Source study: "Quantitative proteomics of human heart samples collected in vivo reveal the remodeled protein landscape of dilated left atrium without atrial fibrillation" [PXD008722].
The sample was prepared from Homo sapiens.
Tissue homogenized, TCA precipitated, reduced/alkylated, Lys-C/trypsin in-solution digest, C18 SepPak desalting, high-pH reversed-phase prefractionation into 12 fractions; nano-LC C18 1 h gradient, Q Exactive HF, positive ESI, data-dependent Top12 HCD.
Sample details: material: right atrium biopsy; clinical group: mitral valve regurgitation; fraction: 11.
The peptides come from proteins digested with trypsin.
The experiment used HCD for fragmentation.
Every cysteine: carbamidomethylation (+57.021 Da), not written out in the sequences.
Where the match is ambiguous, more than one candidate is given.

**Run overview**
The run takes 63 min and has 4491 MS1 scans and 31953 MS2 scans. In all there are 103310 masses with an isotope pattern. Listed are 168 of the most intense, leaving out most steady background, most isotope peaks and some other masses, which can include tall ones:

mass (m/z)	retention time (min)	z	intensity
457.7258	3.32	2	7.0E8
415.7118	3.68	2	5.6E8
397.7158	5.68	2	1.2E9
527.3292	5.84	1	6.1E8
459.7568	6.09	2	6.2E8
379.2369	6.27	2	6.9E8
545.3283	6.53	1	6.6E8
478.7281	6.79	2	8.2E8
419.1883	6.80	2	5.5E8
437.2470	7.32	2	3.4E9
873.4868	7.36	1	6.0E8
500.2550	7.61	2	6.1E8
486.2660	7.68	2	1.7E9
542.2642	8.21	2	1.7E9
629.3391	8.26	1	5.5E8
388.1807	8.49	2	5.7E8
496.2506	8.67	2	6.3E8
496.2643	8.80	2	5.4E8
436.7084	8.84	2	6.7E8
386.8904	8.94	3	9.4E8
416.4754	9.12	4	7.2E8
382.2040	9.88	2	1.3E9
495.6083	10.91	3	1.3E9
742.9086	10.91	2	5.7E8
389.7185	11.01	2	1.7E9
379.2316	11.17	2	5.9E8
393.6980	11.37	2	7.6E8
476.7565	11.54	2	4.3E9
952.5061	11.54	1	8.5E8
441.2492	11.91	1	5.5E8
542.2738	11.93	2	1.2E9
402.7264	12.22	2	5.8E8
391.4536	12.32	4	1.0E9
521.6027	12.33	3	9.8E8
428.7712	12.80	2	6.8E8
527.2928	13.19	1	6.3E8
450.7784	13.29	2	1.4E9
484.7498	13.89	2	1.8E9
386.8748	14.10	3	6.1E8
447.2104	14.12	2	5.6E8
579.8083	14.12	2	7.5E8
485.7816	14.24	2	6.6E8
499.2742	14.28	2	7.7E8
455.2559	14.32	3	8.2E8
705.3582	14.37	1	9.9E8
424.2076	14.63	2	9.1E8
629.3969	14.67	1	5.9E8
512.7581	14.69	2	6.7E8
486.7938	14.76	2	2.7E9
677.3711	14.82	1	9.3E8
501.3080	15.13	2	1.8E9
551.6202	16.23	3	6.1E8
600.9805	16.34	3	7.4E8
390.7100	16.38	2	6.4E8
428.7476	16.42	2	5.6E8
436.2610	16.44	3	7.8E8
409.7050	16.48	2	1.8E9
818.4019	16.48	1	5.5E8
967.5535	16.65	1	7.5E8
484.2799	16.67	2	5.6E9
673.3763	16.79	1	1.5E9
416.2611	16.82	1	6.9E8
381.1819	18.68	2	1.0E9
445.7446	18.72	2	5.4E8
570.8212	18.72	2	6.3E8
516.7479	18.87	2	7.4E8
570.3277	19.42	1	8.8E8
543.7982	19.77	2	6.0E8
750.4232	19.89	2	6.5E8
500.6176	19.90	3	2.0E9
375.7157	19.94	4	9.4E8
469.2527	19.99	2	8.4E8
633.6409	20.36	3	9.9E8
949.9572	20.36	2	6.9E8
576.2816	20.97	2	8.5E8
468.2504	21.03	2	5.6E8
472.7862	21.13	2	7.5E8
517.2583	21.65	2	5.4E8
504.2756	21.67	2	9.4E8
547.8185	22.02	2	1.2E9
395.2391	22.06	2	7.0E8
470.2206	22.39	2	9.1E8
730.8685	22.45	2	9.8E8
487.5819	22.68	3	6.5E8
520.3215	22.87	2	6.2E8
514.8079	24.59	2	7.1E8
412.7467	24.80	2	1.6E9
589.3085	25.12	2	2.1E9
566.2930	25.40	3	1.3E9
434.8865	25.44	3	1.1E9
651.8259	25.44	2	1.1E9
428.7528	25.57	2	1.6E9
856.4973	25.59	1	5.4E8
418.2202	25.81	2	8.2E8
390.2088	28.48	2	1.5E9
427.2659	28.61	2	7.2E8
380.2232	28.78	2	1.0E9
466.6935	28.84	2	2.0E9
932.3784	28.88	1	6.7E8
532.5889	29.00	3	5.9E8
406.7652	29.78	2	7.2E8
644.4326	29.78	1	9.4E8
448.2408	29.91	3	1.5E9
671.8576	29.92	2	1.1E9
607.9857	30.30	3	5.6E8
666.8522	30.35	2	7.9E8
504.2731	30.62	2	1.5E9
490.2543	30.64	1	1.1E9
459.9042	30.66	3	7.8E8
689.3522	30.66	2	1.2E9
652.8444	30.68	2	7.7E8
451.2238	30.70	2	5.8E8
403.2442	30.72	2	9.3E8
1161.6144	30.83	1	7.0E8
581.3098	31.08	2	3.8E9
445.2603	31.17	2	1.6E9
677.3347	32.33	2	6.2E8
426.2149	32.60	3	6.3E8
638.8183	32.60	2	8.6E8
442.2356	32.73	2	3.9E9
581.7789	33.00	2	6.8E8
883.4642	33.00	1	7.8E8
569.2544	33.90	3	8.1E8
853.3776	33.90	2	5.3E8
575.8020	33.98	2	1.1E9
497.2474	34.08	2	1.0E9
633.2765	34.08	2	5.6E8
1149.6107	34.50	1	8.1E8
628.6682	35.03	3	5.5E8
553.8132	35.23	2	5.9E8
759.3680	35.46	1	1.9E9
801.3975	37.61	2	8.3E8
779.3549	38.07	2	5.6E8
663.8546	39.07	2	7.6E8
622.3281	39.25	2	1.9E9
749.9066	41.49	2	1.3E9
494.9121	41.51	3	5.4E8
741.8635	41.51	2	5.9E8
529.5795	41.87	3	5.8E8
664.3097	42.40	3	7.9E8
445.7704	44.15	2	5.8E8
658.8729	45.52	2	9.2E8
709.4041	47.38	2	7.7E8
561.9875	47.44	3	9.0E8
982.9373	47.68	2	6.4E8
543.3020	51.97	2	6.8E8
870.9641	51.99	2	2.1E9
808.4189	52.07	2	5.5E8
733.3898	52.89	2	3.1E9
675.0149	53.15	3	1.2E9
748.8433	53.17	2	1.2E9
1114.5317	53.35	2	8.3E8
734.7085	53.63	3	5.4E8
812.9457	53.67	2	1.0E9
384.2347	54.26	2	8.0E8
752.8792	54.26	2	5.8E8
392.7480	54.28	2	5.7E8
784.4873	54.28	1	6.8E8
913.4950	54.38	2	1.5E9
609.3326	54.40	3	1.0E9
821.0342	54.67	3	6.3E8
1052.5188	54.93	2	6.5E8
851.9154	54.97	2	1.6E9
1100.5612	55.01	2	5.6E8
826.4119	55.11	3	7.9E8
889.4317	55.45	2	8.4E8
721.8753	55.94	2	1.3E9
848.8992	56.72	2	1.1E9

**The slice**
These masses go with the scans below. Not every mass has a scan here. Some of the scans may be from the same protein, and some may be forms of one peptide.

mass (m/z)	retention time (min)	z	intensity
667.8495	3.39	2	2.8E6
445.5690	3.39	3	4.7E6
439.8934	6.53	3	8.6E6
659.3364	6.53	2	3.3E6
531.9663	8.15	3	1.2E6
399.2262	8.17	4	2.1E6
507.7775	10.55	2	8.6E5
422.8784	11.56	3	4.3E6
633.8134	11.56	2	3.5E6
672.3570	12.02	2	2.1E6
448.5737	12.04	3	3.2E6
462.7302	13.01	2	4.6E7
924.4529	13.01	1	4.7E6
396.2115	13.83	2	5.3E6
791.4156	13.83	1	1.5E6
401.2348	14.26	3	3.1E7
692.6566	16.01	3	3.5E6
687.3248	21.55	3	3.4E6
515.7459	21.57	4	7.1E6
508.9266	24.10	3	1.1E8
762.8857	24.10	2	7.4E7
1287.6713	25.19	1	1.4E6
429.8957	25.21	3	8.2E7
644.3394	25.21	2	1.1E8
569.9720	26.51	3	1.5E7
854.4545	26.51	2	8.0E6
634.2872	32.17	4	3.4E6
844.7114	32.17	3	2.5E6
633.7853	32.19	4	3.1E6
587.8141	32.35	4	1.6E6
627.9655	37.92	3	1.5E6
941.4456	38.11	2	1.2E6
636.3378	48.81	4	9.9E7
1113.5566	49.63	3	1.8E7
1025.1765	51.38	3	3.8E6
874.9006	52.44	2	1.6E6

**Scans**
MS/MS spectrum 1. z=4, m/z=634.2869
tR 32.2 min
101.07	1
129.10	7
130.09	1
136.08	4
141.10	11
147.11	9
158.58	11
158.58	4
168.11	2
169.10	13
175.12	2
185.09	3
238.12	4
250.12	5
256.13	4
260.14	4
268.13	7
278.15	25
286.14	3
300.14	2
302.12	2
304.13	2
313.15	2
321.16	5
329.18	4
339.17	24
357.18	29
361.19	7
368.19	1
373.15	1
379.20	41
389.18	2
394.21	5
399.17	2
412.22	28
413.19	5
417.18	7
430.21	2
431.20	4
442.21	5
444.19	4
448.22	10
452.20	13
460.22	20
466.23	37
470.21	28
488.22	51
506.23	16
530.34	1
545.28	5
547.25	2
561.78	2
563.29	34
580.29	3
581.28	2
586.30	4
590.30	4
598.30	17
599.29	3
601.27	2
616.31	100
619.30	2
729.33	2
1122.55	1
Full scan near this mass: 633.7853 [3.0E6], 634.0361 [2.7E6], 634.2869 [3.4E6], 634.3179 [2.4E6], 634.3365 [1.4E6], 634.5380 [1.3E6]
Call: ERWEQGQADYM[Oxidation]GADSFDNIKR isolated at M+2 (0.50); else none of these (0.50)
Assignments: Imm-Q 101.07; Imm-Y 136.08; y1 175.12; y4 530.34; y10++ 561.78; b4 601.27; b5 729.33; y10 1122.55

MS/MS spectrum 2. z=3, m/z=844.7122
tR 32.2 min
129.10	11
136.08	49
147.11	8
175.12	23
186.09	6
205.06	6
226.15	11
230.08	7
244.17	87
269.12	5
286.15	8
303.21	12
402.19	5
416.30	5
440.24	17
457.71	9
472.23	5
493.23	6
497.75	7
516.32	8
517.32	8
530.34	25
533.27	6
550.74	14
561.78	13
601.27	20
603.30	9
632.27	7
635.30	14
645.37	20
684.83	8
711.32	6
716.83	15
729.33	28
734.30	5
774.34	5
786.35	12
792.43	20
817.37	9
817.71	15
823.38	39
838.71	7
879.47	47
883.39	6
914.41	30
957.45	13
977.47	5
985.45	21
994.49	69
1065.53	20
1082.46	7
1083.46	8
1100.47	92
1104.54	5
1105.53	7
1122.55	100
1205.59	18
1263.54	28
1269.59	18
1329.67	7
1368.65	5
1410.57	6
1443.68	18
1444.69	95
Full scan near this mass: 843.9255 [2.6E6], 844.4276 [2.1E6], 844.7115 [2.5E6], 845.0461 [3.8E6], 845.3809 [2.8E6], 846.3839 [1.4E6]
Call: ERWEQGQADYM[Oxidation]GADSFDNIKR (0.99)
Assignments: Imm-Y 136.08; y1 175.12; internal QG 186.09; internal M[Oxidation]G 205.06; b2-NH3 269.12; b2 286.15; y2 303.21; y3 416.30; y7++ 440.24; b7++ 457.71; b3 472.23; b8++ 493.23; y8++ 497.75; y4 530.34; y9++ 533.27; b9++ 550.74; y10++ 561.78; b4 601.27; y11-CH4SO++ 603.30; b10++ 632.27; y11++ 635.30; y5 645.37; y12-CH4SO++ 684.83; b5-H2O 711.32; y12++ 716.83; b5 729.33; b12++ 734.30; y13++ 774.34; b6 786.35; y6 792.43; precursor-CH4SO+++ 823.38; precursor-H2O+++ 838.71; y7 879.47; b7 914.41; a8 957.45; y8-NH3 977.47; b8 985.45; y8 994.49; y9 1065.53; b9-H2O 1082.46; b9-NH3 1083.46; b9 1100.47; y10-H2O 1104.54; y10-NH3 1105.53; y10 1122.55; y11-CH4SO 1205.59; b10 1263.54; y11 1269.59; y12-CH4SO 1368.65; b11 1410.57

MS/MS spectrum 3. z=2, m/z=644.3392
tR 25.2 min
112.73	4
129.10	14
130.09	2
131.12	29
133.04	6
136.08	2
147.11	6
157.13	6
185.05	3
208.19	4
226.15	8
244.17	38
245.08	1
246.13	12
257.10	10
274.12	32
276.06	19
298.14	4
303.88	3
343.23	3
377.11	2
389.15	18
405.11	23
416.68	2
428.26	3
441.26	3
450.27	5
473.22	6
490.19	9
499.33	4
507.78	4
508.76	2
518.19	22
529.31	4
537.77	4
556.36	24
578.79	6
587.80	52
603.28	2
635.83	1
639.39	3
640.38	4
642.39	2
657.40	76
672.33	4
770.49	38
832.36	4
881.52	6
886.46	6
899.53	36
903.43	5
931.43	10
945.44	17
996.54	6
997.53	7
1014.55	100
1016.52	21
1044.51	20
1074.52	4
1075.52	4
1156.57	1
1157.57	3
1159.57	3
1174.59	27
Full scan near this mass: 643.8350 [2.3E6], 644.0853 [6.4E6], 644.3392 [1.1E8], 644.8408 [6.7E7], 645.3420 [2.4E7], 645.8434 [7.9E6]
Call: ICDEITGRVPK (0.99)
Assignments: y1-H2O 129.10; y1-NH3 130.09; Imm-C(cam) 133.04; y1 147.11; y2-H2O 226.15; y2 244.17; internal DE 245.08; a2 246.13; b2 274.12; internal CD 276.06; y3 343.23; b3 389.15; internal CDE 405.11; internal ITGR 428.26; y8-H2O++ 441.26; y8++ 450.27; b8++ 473.22; a4 490.19; y4 499.33; y9++ 507.78; b4 518.19; y5 556.36; y10-H2O++ 578.79; y10++ 587.80; y6-H2O 639.39; y6-NH3 640.38; y6 657.40; y7 770.49; y8-H2O 881.52; y8 899.53; b8 945.44; y9-H2O 996.54; y9-NH3 997.53; y9 1014.55; a9 1016.52; b9 1044.51; y10-H2O 1156.57; y10-NH3 1157.57; y10 1174.59

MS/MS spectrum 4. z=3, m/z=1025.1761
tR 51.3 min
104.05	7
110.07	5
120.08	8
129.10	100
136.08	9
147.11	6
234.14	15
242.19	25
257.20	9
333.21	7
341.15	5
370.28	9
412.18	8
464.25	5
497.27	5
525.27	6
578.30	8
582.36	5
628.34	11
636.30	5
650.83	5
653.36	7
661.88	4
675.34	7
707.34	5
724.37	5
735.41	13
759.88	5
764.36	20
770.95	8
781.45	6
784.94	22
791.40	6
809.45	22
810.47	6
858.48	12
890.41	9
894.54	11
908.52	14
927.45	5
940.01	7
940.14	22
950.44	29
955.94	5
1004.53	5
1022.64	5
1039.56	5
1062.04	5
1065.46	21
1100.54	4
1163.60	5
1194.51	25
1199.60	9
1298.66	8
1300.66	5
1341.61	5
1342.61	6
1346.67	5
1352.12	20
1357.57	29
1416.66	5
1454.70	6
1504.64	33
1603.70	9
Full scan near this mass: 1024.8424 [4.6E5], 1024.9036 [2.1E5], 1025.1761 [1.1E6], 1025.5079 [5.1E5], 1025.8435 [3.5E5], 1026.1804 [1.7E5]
Call: LKKPDQAIKGDQFVFYEDWGENMVSK isolated at M+1 (0.99)
Assignments: Imm-M 104.05; Imm-F 120.08; y1-H2O 129.10; Imm-Y 136.08; y1 147.11; y2 234.14; b2 242.19; internal KK 257.20; y3 333.21; internal PDQ 341.15; b3 370.28; internal PDQA 412.18; y4 464.25; internal PDQAI 525.27; y5 578.30; b5 582.36; b12-NH3++ 653.36; b12++ 661.88; y6 707.34; b13++ 735.41; y7 764.36; b7 781.45; b14++ 784.94; b15++ 858.48; b8 894.54; b16++ 940.01; y8 950.44; b17++ 1004.53; b9 1022.64; b18++ 1062.04; y9 1065.46; y10 1194.51; y23++ 1352.12; y11 1357.57; b25-H2O++ 1454.70; y12 1504.64; y13 1603.70

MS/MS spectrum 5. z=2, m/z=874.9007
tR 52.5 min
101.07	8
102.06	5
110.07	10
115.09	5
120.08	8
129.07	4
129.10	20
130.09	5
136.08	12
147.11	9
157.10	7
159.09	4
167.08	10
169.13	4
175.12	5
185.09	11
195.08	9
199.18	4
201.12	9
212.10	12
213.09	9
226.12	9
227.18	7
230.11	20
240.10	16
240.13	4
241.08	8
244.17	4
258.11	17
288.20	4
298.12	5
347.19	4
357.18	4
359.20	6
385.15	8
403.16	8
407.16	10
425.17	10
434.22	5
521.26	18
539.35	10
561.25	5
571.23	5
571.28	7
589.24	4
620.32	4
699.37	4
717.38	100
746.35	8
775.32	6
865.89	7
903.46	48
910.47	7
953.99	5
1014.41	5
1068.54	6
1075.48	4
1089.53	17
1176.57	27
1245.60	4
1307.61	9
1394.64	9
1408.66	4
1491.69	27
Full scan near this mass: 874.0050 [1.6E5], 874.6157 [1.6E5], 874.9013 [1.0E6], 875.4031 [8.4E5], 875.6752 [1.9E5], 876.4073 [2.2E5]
Call: QEPSMSWWPVSSAEK (0.99)
Assignments: a1 101.07; Imm-E 102.06; y1-H2O 129.10; y1-NH3 130.09; y1 147.11; internal PS-CO 157.10; Imm-W 159.09; internal PS-H2O 167.08; internal PS 185.09; a2 230.11; b2-H2O 240.10; b2-NH3 241.08; b2 258.11; y3 347.19; internal PSMS 403.16; b4-NH3 425.17; y4 434.22; y5 521.26; internal PVSSAE 571.28; internal PSMSW 589.24; y6 620.32; y7-H2O 699.37; y7 717.38; y13++ 746.35; internal PSMSWW 775.32; precursor-H2O++ 865.89; y8 903.46; b8-H2O 1014.41; y9 1089.53; y10 1176.57; y11 1307.61; y12 1394.64; y13 1491.69

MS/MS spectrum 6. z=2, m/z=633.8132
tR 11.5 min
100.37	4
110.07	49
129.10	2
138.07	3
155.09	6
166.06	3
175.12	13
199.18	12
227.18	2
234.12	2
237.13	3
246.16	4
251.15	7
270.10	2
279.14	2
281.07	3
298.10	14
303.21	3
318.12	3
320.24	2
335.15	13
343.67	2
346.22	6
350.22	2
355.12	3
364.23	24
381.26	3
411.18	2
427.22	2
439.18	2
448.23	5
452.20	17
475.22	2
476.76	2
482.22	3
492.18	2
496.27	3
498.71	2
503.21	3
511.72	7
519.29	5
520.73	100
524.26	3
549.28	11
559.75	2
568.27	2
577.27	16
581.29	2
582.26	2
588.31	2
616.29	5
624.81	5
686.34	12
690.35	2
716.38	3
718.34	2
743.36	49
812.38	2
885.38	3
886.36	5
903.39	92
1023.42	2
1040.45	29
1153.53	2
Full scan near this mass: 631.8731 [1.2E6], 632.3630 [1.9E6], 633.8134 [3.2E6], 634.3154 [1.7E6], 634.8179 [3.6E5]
Call: LLHCGHTICR (0.99)
Assignments: Imm-H 110.07; y1 175.12; a2 199.18; b2 227.18; internal LH 251.15; internal HC-CO 270.10; internal HC 298.10; y2-NH3 318.12; y2 335.15; y5++ 343.67; b3-H2O 346.22; internal HCG 355.12; b3 364.23; internal LHC 411.18; y3 448.23; y7++ 452.20; internal HCGH 492.18; a4 496.27; y8-H2O++ 511.72; y8++ 520.73; b4 524.26; y4 549.28; y9-H2O++ 568.27; y9++ 577.27; b5 581.29; precursor-H2O++ 624.81; y5 686.34; a6 690.35; b6 718.34; y6 743.36; y7-H2O 885.38; y7-NH3 886.36; y7 903.39; y8-NH3 1023.42; y8 1040.45; y9 1153.53

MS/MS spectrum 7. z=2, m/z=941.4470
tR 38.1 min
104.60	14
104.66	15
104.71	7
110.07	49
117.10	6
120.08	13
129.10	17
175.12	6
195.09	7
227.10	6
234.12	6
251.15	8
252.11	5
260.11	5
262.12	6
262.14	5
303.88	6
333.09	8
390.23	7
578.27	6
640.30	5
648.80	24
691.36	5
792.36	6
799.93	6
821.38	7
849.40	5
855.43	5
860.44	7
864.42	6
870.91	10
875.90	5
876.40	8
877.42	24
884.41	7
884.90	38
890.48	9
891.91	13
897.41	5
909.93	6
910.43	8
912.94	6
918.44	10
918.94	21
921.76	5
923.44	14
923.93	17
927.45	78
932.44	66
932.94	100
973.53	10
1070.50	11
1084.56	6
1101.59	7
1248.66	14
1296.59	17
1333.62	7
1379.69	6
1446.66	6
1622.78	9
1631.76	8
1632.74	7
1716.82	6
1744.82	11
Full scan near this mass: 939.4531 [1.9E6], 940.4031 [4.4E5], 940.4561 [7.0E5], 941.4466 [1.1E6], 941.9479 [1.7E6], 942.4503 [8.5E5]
Call: VCGDAMFQLQENVKDK (0.99)
Assignments: Imm-F 120.08; y1-H2O 129.10; b2 260.11; y2 262.14; internal CGD 333.09; y3 390.23; y7 860.44; y15++ 891.91; precursor-H2O++ 932.44; precursor-NH3++ 932.94; y8 973.53; y9-NH3 1084.56; y9 1101.59; y10 1248.66; y11 1379.69; y14 1622.78

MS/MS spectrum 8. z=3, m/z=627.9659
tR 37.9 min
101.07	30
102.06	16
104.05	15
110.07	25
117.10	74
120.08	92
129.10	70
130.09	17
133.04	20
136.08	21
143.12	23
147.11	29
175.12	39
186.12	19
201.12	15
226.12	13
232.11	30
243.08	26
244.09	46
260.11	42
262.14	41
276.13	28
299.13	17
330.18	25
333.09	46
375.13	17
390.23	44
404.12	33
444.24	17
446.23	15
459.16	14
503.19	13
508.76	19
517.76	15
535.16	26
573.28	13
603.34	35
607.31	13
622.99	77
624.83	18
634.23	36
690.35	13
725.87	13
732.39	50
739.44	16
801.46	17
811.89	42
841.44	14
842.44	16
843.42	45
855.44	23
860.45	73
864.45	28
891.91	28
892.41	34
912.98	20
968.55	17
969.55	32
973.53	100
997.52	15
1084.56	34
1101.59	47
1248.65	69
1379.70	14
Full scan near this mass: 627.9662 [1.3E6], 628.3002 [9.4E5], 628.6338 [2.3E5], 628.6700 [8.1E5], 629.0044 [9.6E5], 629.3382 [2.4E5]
Same neutral mass as scan 7, at another charge and at about the same time. Recurring here: that scan's y2, y3, y7, y8, y9, y10, y11 and y15++.
Call: VCGDAMFQLQENVKDK (0.99)
Assignments: Imm-Q 101.07; Imm-E 102.06; Imm-M 104.05; Imm-F 120.08; y1-H2O 129.10; y1-NH3 130.09; Imm-C(cam) 133.04; y1 147.11; a2 232.11; internal EN 244.09; b2 260.11; y2 262.14; internal FQ 276.13; internal CGD 333.09; internal GDAM 375.13; y3 390.23; internal CGDA 404.12; b5 503.19; y5 603.34; y10++ 624.83; b6 634.23; y11++ 690.35; y12++ 725.87; y6 732.39; y14++ 811.89; y7-H2O 842.44; y7-NH3 843.42; y7 860.45; y15++ 891.91; y15++ iso1 892.41; y8 973.53; y9-NH3 1084.56; y9 1101.59; y10 1248.65; y11 1379.70

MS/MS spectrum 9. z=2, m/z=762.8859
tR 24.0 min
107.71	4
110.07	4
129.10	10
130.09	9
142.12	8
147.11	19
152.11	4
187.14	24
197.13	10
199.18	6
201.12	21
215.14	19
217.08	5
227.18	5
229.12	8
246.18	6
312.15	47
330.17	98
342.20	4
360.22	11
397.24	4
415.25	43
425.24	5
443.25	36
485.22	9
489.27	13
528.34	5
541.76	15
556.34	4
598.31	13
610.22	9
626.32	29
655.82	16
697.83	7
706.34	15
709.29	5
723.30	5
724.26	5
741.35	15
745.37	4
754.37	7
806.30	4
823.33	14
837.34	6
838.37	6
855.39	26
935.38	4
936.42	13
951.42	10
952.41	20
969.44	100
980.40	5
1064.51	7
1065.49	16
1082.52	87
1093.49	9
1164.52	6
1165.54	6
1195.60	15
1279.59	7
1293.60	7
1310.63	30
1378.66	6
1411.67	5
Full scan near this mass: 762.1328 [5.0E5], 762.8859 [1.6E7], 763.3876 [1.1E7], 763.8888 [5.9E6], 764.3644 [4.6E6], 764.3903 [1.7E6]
Call: LTDIINNDHENVK (0.99)
Assignments: Imm-H 110.07; y1-H2O 129.10; y1-NH3 130.09; y1 147.11; a2 187.14; b2-H2O 197.13; internal II-CO 199.18; internal DI-CO 201.12; b2 215.14; internal TD 217.08; internal II 227.18; internal DI 229.12; y2 246.18; b3-H2O 312.15; b3 330.17; internal DII 342.20; y3 360.22; a4 415.25; b4-H2O 425.24; b4 443.25; y8++ 485.22; y4 489.27; a5 528.34; y9++ 541.76; b5 556.34; y10++ 598.31; y5 626.32; y11++ 655.82; y12-NH3++ 697.83; y12++ 706.34; y6 741.35; precursor-NH3++ 754.37; y7-NH3 838.37; y7 855.39; y8-H2O 951.42; y8-NH3 952.41; y8 969.44; y9-H2O 1064.51; y9-NH3 1065.49; y9 1082.52; b10 1165.54; y10 1195.60; b11 1279.59; y11-NH3 1293.60; y11 1310.63; b12 1378.66; y12 1411.67

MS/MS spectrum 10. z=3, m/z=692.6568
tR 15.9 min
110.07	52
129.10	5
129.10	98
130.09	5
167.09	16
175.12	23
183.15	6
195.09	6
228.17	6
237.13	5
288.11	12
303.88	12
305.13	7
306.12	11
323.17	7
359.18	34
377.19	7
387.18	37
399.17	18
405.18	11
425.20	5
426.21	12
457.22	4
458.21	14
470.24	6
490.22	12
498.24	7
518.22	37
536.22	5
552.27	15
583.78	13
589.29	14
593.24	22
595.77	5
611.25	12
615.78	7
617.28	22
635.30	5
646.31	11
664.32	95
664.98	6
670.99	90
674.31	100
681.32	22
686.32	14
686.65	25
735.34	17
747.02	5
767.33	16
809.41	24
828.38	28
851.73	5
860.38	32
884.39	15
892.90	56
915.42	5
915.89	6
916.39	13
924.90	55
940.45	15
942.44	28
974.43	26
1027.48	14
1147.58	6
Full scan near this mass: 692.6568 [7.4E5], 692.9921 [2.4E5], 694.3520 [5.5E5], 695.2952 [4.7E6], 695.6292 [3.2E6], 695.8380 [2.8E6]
Call: KVEWTSDTVDNEHM[Oxidation]GRR (0.90)
Assignments: Imm-H 110.07; y1 175.12; b2 228.17; y7-CH4SO++ 426.21; y7++ 458.21; y10-CH4SO++ 583.78; y10++ 615.78; precursor-H2O+++ 686.65; y13-CH4SO++ 735.34; y13++ 767.33; y14-CH4SO++ 828.38; y14++ 860.38; y15-CH4SO++ 892.90; y7 915.42; y15-H2O++ 915.89; y15-NH3++ 916.39; y15++ 924.90; y16-CH4SO++ 942.44; y16++ 974.43

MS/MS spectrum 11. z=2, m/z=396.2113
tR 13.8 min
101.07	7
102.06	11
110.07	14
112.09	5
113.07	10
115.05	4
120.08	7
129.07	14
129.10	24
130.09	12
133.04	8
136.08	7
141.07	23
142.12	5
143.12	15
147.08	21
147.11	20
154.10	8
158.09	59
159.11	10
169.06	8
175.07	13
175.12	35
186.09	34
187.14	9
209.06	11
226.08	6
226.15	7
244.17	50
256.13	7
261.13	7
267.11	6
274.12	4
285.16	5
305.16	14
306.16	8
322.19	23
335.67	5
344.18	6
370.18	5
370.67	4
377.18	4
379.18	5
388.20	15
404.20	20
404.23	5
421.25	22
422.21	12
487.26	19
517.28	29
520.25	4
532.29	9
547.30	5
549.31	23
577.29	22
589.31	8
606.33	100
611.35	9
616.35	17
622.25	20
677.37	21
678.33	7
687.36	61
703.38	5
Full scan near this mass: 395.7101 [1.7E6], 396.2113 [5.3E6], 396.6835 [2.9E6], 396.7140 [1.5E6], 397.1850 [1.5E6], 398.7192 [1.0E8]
Call: NAGQVFR (0.99)
Assignments: Imm-Q 101.07; Imm-R-NH3 112.09; Imm-F 120.08; a2 158.09; b2-NH3 169.06; y1 175.12; b2 186.09; b3-NH3 226.08; internal GQV 285.16; y2-NH3 305.16; y2 322.19; y3-NH3 404.23; y3 421.25; y4-NH3 532.29; y4 549.31; y5-NH3 589.31; y5 606.33; y6 677.37

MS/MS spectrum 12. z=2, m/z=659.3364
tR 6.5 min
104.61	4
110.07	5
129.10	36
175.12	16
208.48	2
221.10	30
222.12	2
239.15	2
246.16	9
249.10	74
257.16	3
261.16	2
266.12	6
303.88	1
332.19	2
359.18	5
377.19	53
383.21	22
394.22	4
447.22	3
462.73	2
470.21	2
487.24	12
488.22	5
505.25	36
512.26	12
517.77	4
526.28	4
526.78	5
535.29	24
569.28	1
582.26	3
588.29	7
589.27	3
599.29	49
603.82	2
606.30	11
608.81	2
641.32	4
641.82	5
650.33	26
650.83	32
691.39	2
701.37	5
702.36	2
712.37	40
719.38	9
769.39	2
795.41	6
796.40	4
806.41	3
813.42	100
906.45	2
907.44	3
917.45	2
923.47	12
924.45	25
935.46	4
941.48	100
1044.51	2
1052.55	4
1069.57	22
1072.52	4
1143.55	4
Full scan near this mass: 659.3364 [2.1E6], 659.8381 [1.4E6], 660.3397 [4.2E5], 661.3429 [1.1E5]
Call: [Gln->pyro-Glu]-QHKQTLSEHAR (0.99)
Assignments: Imm-H 110.07; y1 175.12; a2 221.10; y2 246.16; b2 249.10; internal KQ 257.16; b3-H2O 359.18; b3 377.19; y3 383.21; internal HKQ 394.22; y8-NH3++ 462.73; b4-H2O 487.24; b4-NH3 488.22; b4 505.25; y4 512.26; y9-H2O++ 526.28; y9-NH3++ 526.78; y9++ 535.29; y5-NH3 582.26; b5-H2O 588.29; b5-NH3 589.27; y5 599.29; y10++ 603.82; b5 606.30; precursor-H2O++ 650.33; precursor-NH3++ 650.83; a6 691.39; b6-H2O 701.37; b6-NH3 702.36; y6 712.37; b6 719.38; y7-H2O 795.41; y7-NH3 796.40; b7 806.41; y7 813.42; b8-H2O 917.45; y8-H2O 923.47; y8-NH3 924.45; b8 935.46; y8 941.48; y9-NH3 1052.55; y9 1069.57; b9 1072.52; b10 1143.55

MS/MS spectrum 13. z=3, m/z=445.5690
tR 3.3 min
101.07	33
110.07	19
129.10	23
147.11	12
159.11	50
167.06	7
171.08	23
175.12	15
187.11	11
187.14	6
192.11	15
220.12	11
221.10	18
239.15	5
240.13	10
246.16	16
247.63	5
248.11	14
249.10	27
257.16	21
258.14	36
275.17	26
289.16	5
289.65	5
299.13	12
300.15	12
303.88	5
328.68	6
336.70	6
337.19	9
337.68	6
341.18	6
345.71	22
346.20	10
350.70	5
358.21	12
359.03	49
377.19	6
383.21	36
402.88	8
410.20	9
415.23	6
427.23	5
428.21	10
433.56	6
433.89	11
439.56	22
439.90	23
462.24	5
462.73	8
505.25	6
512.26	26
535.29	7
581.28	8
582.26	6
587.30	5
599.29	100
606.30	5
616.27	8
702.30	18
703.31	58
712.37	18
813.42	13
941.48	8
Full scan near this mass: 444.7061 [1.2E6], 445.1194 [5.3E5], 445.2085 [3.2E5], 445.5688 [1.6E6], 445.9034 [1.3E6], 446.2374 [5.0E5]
Relative to scan 12, this peptide measures about 17.03 Da heavier. The peaks in common include scan 12's y2, y3, y4, y5, y6, y7, y8 and y9++.
Call: QHKQTLSEHAR (0.99)
Assignments: a1 101.07; Imm-H 110.07; y1 175.12; y3++ 192.11; y2 246.16; y4-H2O++ 247.63; b2-H2O 248.11; b2-NH3 249.10; internal KQ 257.16; y5++ 300.15; internal KQT 358.21; b3-NH3 377.19; y3 383.21; y10+++ 402.88; precursor-H2O+++ 439.56; precursor-NH3+++ 439.90; y8-H2O++ 462.24; y8-NH3++ 462.73; b4-NH3 505.25; y4 512.26; y9++ 535.29; y5-H2O 581.28; y5-NH3 582.26; y5 599.29; b5-NH3 606.30; y6 712.37; y7 813.42; y8 941.48

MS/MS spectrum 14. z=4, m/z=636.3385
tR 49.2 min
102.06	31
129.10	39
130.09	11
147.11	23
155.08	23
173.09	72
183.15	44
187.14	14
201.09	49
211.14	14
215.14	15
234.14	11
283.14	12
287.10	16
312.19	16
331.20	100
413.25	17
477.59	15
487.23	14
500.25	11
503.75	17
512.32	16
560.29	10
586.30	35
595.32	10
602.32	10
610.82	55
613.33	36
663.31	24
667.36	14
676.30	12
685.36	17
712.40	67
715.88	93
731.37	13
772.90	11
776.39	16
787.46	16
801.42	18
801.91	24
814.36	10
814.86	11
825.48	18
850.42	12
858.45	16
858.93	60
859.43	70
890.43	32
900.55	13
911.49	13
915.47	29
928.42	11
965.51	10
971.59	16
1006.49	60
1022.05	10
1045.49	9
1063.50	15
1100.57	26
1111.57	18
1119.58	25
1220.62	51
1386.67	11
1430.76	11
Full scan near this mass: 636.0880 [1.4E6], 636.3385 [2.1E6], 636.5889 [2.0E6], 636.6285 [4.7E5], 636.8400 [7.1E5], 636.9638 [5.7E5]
Call: not identified

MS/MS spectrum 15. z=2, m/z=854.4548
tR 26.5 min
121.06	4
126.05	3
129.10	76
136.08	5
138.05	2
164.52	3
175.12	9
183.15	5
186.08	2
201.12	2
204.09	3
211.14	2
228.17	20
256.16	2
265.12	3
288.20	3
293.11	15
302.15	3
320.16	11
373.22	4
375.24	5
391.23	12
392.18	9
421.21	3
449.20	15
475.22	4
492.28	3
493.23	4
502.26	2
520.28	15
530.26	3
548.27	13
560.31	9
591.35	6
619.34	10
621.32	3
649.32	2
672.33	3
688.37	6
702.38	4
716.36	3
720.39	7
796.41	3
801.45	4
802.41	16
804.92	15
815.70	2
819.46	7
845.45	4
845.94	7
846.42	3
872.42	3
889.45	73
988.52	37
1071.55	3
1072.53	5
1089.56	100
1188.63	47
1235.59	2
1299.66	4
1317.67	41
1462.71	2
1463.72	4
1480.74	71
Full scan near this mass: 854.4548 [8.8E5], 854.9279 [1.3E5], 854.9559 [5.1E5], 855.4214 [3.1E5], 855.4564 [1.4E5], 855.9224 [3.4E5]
Call: VKYEVTVSNQGQSLR (0.99)
Assignments: Imm-Y 136.08; y1 175.12; internal VT 201.12; b2-NH3 211.14; b2 228.17; internal YE-CO 265.12; y2 288.20; internal YE 293.11; b3-H2O 373.22; y3 375.24; b3 391.23; internal YEV 392.18; internal KYE 421.21; a4 492.28; internal YEVT 493.23; b4-H2O 502.26; b4 520.28; y5 560.31; a5 591.35; b5 619.34; y6 688.37; b6-H2O 702.38; b6 720.39; y14-NH3++ 796.41; b7-H2O 801.45; y7 802.41; y14++ 804.92; b7 819.46; precursor-H2O++ 845.45; precursor-NH3++ 845.94; y8-NH3 872.42; y8 889.45; y9 988.52; y10-H2O 1071.55; y10-NH3 1072.53; y10 1089.56; y11 1188.63; y12-H2O 1299.66; y12 1317.67; y13-H2O 1462.71; y13-NH3 1463.72; y13 1480.74

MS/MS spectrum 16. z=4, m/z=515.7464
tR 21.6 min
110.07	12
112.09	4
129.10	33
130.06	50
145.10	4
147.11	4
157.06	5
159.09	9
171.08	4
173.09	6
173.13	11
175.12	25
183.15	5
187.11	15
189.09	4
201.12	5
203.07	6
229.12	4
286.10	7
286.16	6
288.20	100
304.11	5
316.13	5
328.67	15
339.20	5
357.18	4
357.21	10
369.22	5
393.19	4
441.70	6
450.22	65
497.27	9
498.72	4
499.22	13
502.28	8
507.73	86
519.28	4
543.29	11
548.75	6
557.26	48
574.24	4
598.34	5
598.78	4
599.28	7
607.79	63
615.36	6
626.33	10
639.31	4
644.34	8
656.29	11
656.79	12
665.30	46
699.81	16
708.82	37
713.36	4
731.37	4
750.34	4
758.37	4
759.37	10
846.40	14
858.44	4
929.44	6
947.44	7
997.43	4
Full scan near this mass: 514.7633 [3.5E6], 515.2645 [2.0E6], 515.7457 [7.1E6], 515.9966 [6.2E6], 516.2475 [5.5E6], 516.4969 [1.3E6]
Compared with scan 10, the neutral mass is about 15.99 Da lighter. Recurring here: that scan's y1. Shifted by that mass, divided by the ion's charge: scan 10's y7++ to 450.22, y10++ to 607.79.
Call: KVEWTSDTVDNEHMGRR (0.99)
Assignments: Imm-H 110.07; Imm-R-NH3 112.09; Imm-W 159.09; internal TS-H2O 171.08; internal TV-CO 173.13; y1 175.12; internal TS 189.09; internal TV 201.12; internal SD 203.07; internal VE 229.12; internal TSD-H2O 286.10; internal TSD 304.11; internal EW 316.13; y5++ 328.67; b3-H2O 339.20; b6-H2O++ 357.18; b3 357.21; y6++ 393.19; y7-NH3++ 441.70; y7++ 450.22; y8-H2O++ 498.72; y8-NH3++ 499.22; y8++ 507.73; y4 519.28; b4 543.29; y9-NH3++ 548.75; y9++ 557.26; y10-H2O++ 598.78; y10-NH3++ 599.28; y10++ 607.79; b5-H2O 626.33; y5-NH3 639.31; b5 644.34; y11-H2O++ 656.29; y11-NH3++ 656.79; y11++ 665.30; y12-H2O++ 699.81; y12++ 708.82; b6-H2O 713.36; b6 731.37; y13-H2O++ 750.34; b7 846.40; b8-H2O 929.44; b8 947.44; y8-NH3 997.43

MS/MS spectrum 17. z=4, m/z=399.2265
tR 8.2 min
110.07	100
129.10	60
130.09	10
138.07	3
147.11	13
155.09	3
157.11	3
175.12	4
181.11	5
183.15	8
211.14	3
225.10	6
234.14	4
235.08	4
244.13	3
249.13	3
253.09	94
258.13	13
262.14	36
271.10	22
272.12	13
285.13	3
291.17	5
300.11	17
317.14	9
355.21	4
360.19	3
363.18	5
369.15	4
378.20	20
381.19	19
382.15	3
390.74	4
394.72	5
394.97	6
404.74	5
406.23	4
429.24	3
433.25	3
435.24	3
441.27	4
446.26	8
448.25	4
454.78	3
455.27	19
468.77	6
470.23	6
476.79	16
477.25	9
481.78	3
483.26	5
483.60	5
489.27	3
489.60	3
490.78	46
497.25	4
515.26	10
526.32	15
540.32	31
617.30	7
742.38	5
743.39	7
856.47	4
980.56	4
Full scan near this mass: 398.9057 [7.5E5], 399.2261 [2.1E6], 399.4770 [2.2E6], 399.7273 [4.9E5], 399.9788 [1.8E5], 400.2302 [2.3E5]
Call: RPRPTTVTAVHSGSK (0.99)
Assignments: Imm-H 110.07; y1-H2O 129.10; y1-NH3 130.09; y1 147.11; internal HS 225.10; y2 234.14; y5-H2O++ 249.13; y5++ 258.13; y3 291.17; b6++ 355.21; y4-H2O 360.19; internal HSGS 369.15; y4 378.20; internal VHSG 381.19; precursor-H2O++++ 394.72; precursor-NH3++++ 394.97; b7++ 404.74; b11+++ 406.23; b12+++ 435.24; b8-H2O++ 446.26; b8++ 455.27; b9-H2O++ 481.78; b14+++ 483.26; b14+++ iso1 483.60; b9++ 490.78; y5-H2O 497.25; y5 515.26; b10++ 540.32; b9 980.56

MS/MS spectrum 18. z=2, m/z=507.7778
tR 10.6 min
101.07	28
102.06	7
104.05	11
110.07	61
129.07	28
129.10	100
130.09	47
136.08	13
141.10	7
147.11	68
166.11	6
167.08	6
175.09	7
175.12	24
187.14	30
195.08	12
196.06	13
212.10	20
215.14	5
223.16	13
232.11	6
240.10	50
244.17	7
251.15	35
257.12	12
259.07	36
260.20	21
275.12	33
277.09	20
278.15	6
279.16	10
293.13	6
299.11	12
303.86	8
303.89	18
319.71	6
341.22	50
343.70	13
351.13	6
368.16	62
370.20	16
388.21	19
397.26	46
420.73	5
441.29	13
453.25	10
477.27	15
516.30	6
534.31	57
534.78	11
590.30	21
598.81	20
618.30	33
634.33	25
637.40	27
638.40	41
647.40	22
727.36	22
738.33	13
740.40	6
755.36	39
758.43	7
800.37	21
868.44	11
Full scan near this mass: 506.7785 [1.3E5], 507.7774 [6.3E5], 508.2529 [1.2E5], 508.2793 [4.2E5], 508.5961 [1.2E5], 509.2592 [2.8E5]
Call: [Gln->pyro-Glu]-QQQIHHIK (0.99)
Assignments: Imm-Q 101.07; Imm-H 110.07; y1-H2O 129.10; y1-NH3 130.09; y1 147.11; a2 212.10; b2 240.10; y2 260.20; b3-NH3 351.13; b3 368.16; internal IHH 388.21; y3 397.26; y4-H2O 516.30; y4 534.31; b5 618.30; y5 647.40; a6 727.36; b6-NH3 738.33; b6 755.36; y6-NH3 758.43; b7 868.44

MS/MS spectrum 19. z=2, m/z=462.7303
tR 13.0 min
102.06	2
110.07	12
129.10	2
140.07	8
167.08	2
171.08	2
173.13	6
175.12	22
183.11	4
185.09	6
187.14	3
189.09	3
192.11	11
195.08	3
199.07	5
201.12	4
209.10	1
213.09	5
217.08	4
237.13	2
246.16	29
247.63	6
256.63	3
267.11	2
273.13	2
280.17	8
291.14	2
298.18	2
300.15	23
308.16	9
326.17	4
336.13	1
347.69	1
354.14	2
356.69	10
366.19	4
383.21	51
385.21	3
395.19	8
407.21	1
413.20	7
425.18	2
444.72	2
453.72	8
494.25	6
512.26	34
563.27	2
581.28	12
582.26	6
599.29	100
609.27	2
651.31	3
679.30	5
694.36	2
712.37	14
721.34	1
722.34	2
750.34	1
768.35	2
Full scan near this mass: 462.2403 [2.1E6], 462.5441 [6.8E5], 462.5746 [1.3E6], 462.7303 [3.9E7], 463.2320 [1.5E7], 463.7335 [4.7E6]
Relative to scan 12, this peptide measures about 393.21 Da lighter. Shared peaks include scan 12's y1, y2, y3, y4, y5 and y6. Shifted by that mass: that scan's b5 to 213.09 (b2 here), b6 to 326.17 (b3 here), b7 to 413.20 (b4 here), b9 to 679.30 (b6 here), b10 to 750.34 (b7 here).
Call: [Gln->pyro-Glu]-QTLSEHAR (0.99)
Assignments: Imm-E 102.06; Imm-H 110.07; internal LS-CO 173.13; y1 175.12; internal LS-H2O 183.11; a2 185.09; internal SE-CO 189.09; b2-H2O 195.08; internal SE-H2O 199.07; internal LS 201.12; internal HA 209.10; b2 213.09; internal SE 217.08; y2 246.16; y4-H2O++ 247.63; y4++ 256.63; internal EH 267.11; y5-H2O++ 291.14; a3 298.18; y5++ 300.15; b3-H2O 308.16; b3 326.17; internal SEH-H2O 336.13; y6-H2O++ 347.69; internal SEH 354.14; y6++ 356.69; y3-NH3 366.19; y3 383.21; a4 385.21; b4-H2O 395.19; y7++ 407.21; b4 413.20; internal SEHA 425.18; precursor-H2O++ 453.72; y4-H2O 494.25; y4 512.26; y5-H2O 581.28; y5-NH3 582.26; y5 599.29; a6 651.31; b6 679.30; y6-H2O 694.36; y6 712.37; a7 722.34; b7 750.34

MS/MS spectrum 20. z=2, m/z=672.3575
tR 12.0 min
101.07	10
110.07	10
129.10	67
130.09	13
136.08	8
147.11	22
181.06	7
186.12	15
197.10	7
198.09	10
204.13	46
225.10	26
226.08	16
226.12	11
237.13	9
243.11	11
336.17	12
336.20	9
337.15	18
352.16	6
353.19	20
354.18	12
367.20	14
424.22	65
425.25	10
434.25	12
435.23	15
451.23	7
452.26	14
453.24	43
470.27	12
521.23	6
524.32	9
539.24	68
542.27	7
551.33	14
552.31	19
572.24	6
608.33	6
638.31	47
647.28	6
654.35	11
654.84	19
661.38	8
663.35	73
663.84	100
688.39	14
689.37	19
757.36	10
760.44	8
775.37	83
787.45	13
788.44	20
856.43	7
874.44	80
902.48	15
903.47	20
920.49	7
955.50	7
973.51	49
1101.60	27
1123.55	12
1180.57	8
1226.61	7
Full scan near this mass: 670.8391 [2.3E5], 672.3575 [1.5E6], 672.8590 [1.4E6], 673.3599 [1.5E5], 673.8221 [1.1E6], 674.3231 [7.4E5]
Call: QNKVVHVN[Deamidated]GYGK (0.99)
Assignments: a1 101.07; Imm-H 110.07; y1-H2O 129.10; y1-NH3 130.09; Imm-Y 136.08; y1 147.11; y2-H2O 186.12; y2 204.13; b2-H2O 225.10; b2-NH3 226.08; internal VH 237.13; b2 243.11; internal VVH 336.20; internal HVN[Deamidated] 352.16; b3-H2O 353.19; b3-NH3 354.18; y3 367.20; y4 424.22; internal VHVN[Deamidated] 451.23; b4-H2O 452.26; b4-NH3 453.24; b4 470.27; y5 539.24; b5-H2O 551.33; b5-NH3 552.31; y11++ 608.33; y6 638.31; precursor-H2O++ 663.35; precursor-NH3++ 663.84; b6-H2O 688.39; b6-NH3 689.37; y7 775.37; b7-H2O 787.45; b7-NH3 788.44; y8 874.44; b8-H2O 902.48; b8-NH3 903.47; b8 920.49; y9 973.51; y10 1101.60; b10-NH3 1123.55; b11-NH3 1180.57

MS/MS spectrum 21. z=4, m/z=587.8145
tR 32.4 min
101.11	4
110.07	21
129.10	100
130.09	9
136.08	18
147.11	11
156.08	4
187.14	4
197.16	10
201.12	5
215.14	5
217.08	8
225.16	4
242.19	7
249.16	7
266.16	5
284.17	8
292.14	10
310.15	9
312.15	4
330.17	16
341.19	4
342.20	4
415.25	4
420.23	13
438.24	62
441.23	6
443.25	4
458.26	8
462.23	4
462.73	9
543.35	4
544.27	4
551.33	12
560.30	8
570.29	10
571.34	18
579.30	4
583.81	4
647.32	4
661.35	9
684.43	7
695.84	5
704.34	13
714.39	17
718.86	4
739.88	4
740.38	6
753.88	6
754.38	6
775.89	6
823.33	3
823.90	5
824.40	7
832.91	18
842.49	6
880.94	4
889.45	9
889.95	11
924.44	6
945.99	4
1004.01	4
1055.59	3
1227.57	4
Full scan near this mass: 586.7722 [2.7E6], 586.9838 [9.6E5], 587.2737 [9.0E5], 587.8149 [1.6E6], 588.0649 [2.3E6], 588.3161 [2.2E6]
Call: KLTDIINNDHENVKYLPGHK (0.99)
Assignments: a1 101.11; Imm-H 110.07; y1-H2O 129.10; y1-NH3 130.09; Imm-Y 136.08; y1 147.11; internal LT-CO 187.14; internal LT 215.14; internal TD 217.08; b2-NH3 225.16; b2 242.19; y2-H2O 266.16; y2 284.17; internal PGH 292.14; internal LTD-H2O 312.15; internal LTD 330.17; y3 341.19; internal DII 342.20; y4-H2O 420.23; y4 438.24; y11+++ 441.23; internal LTDI 443.25; b4 458.26; a5 543.35; y5 551.33; b5 571.34; b11++ 647.32; y11++ 661.35; b6 684.43; b12-NH3++ 695.84; b12++ 704.34; y6 714.39; y12++ 718.86; b13++ 753.88; b13++ iso1 754.38; y13++ 775.89; y14-H2O++ 823.90; y14-NH3++ 824.40; y14++ 832.91; y7 842.49; y15-NH3++ 880.94; y15++ 889.45; y15++ iso1 889.95; y16++ 945.99; y9 1055.59

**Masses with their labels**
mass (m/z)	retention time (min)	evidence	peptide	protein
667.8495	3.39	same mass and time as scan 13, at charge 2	QHKQTLSEHAR	COQ8A
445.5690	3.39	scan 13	QHKQTLSEHAR	COQ8A
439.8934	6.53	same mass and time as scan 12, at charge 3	[Gln->pyro-Glu]-QHKQTLSEHAR	COQ8A
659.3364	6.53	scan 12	[Gln->pyro-Glu]-QHKQTLSEHAR	COQ8A
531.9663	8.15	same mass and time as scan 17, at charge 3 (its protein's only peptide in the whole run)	RPRPTTVTAVHSGSK	CAMK1D (rests on one peptide)
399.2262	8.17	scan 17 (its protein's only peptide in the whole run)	RPRPTTVTAVHSGSK	CAMK1D (rests on one peptide)
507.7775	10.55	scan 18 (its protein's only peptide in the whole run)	[Gln->pyro-Glu]-QQQIHHIK	VPS39 (rests on one peptide)
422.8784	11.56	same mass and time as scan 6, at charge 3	LLHCGHTICR	TRIM32
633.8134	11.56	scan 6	LLHCGHTICR	TRIM32
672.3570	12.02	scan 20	QNKVVHVN[Deamidated]GYGK	DLD
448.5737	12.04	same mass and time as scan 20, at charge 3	QNKVVHVN[Deamidated]GYGK	DLD
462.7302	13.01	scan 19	[Gln->pyro-Glu]-QTLSEHAR	COQ8A
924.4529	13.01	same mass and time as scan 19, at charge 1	[Gln->pyro-Glu]-QTLSEHAR	COQ8A
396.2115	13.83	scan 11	NAGQVFR	SYNJ1
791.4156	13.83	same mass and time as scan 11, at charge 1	NAGQVFR	SYNJ1
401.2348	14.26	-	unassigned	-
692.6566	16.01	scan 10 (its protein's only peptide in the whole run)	KVEWTSDTVDNEHM[Oxidation]GRR	PPP1R11 (rests on one peptide)
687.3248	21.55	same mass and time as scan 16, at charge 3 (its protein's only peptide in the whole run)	KVEWTSDTVDNEHMGRR	PPP1R11 (rests on one peptide)
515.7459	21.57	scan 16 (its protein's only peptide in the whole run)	KVEWTSDTVDNEHMGRR	PPP1R11 (rests on one peptide)
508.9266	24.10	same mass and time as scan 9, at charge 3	LTDIINNDHENVK	GPD1L
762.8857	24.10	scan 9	LTDIINNDHENVK	GPD1L
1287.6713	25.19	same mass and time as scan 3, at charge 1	ICDEITGRVPK	GPD1L
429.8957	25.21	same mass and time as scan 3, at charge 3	ICDEITGRVPK	GPD1L
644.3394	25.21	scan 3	ICDEITGRVPK	GPD1L
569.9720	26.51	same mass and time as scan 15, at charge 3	VKYEVTVSNQGQSLR	ITGA7
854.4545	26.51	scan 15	VKYEVTVSNQGQSLR	ITGA7
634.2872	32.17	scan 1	ERWEQGQADYM[Oxidation]GADSFDNIKR isolated at M+2 (only a guess)	GYG1, if the peptide is right
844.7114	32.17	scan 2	ERWEQGQADYM[Oxidation]GADSFDNIKR	GYG1
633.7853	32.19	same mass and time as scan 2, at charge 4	ERWEQGQADYM[Oxidation]GADSFDNIKR	GYG1
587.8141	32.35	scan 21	KLTDIINNDHENVKYLPGHK	GPD1L
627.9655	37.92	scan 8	VCGDAMFQLQENVKDK	ITGA7
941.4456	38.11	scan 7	VCGDAMFQLQENVKDK	ITGA7
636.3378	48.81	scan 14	unassigned	-
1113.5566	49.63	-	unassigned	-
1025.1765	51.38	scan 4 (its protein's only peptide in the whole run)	LKKPDQAIKGDQFVFYEDWGENMVSK isolated at M+1	APEH (rests on one peptide)
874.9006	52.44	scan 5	QEPSMSWWPVSSAEK	ITGA7

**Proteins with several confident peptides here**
- Scans 3, 9 and 21: 3 peptides of Glycerol-3-phosphate dehydrogenase 1-like protein (GPD1L, Q8N335). These scans cover residues 51-70 and 103-113 of its 351 residues.
- Scans 5, 7, 8 and 15: 3 peptides of Integrin alpha-7 (ITGA7, Q13683). These scans cover residues 614-629, 884-898 and 972-986 of its 1181 residues.
- Scans 12, 13 and 19: 2 peptides of Atypical kinase COQ8A, mitochondrial (COQ8A, Q8NI60). These scans cover residues 192-202 of its 647 residues.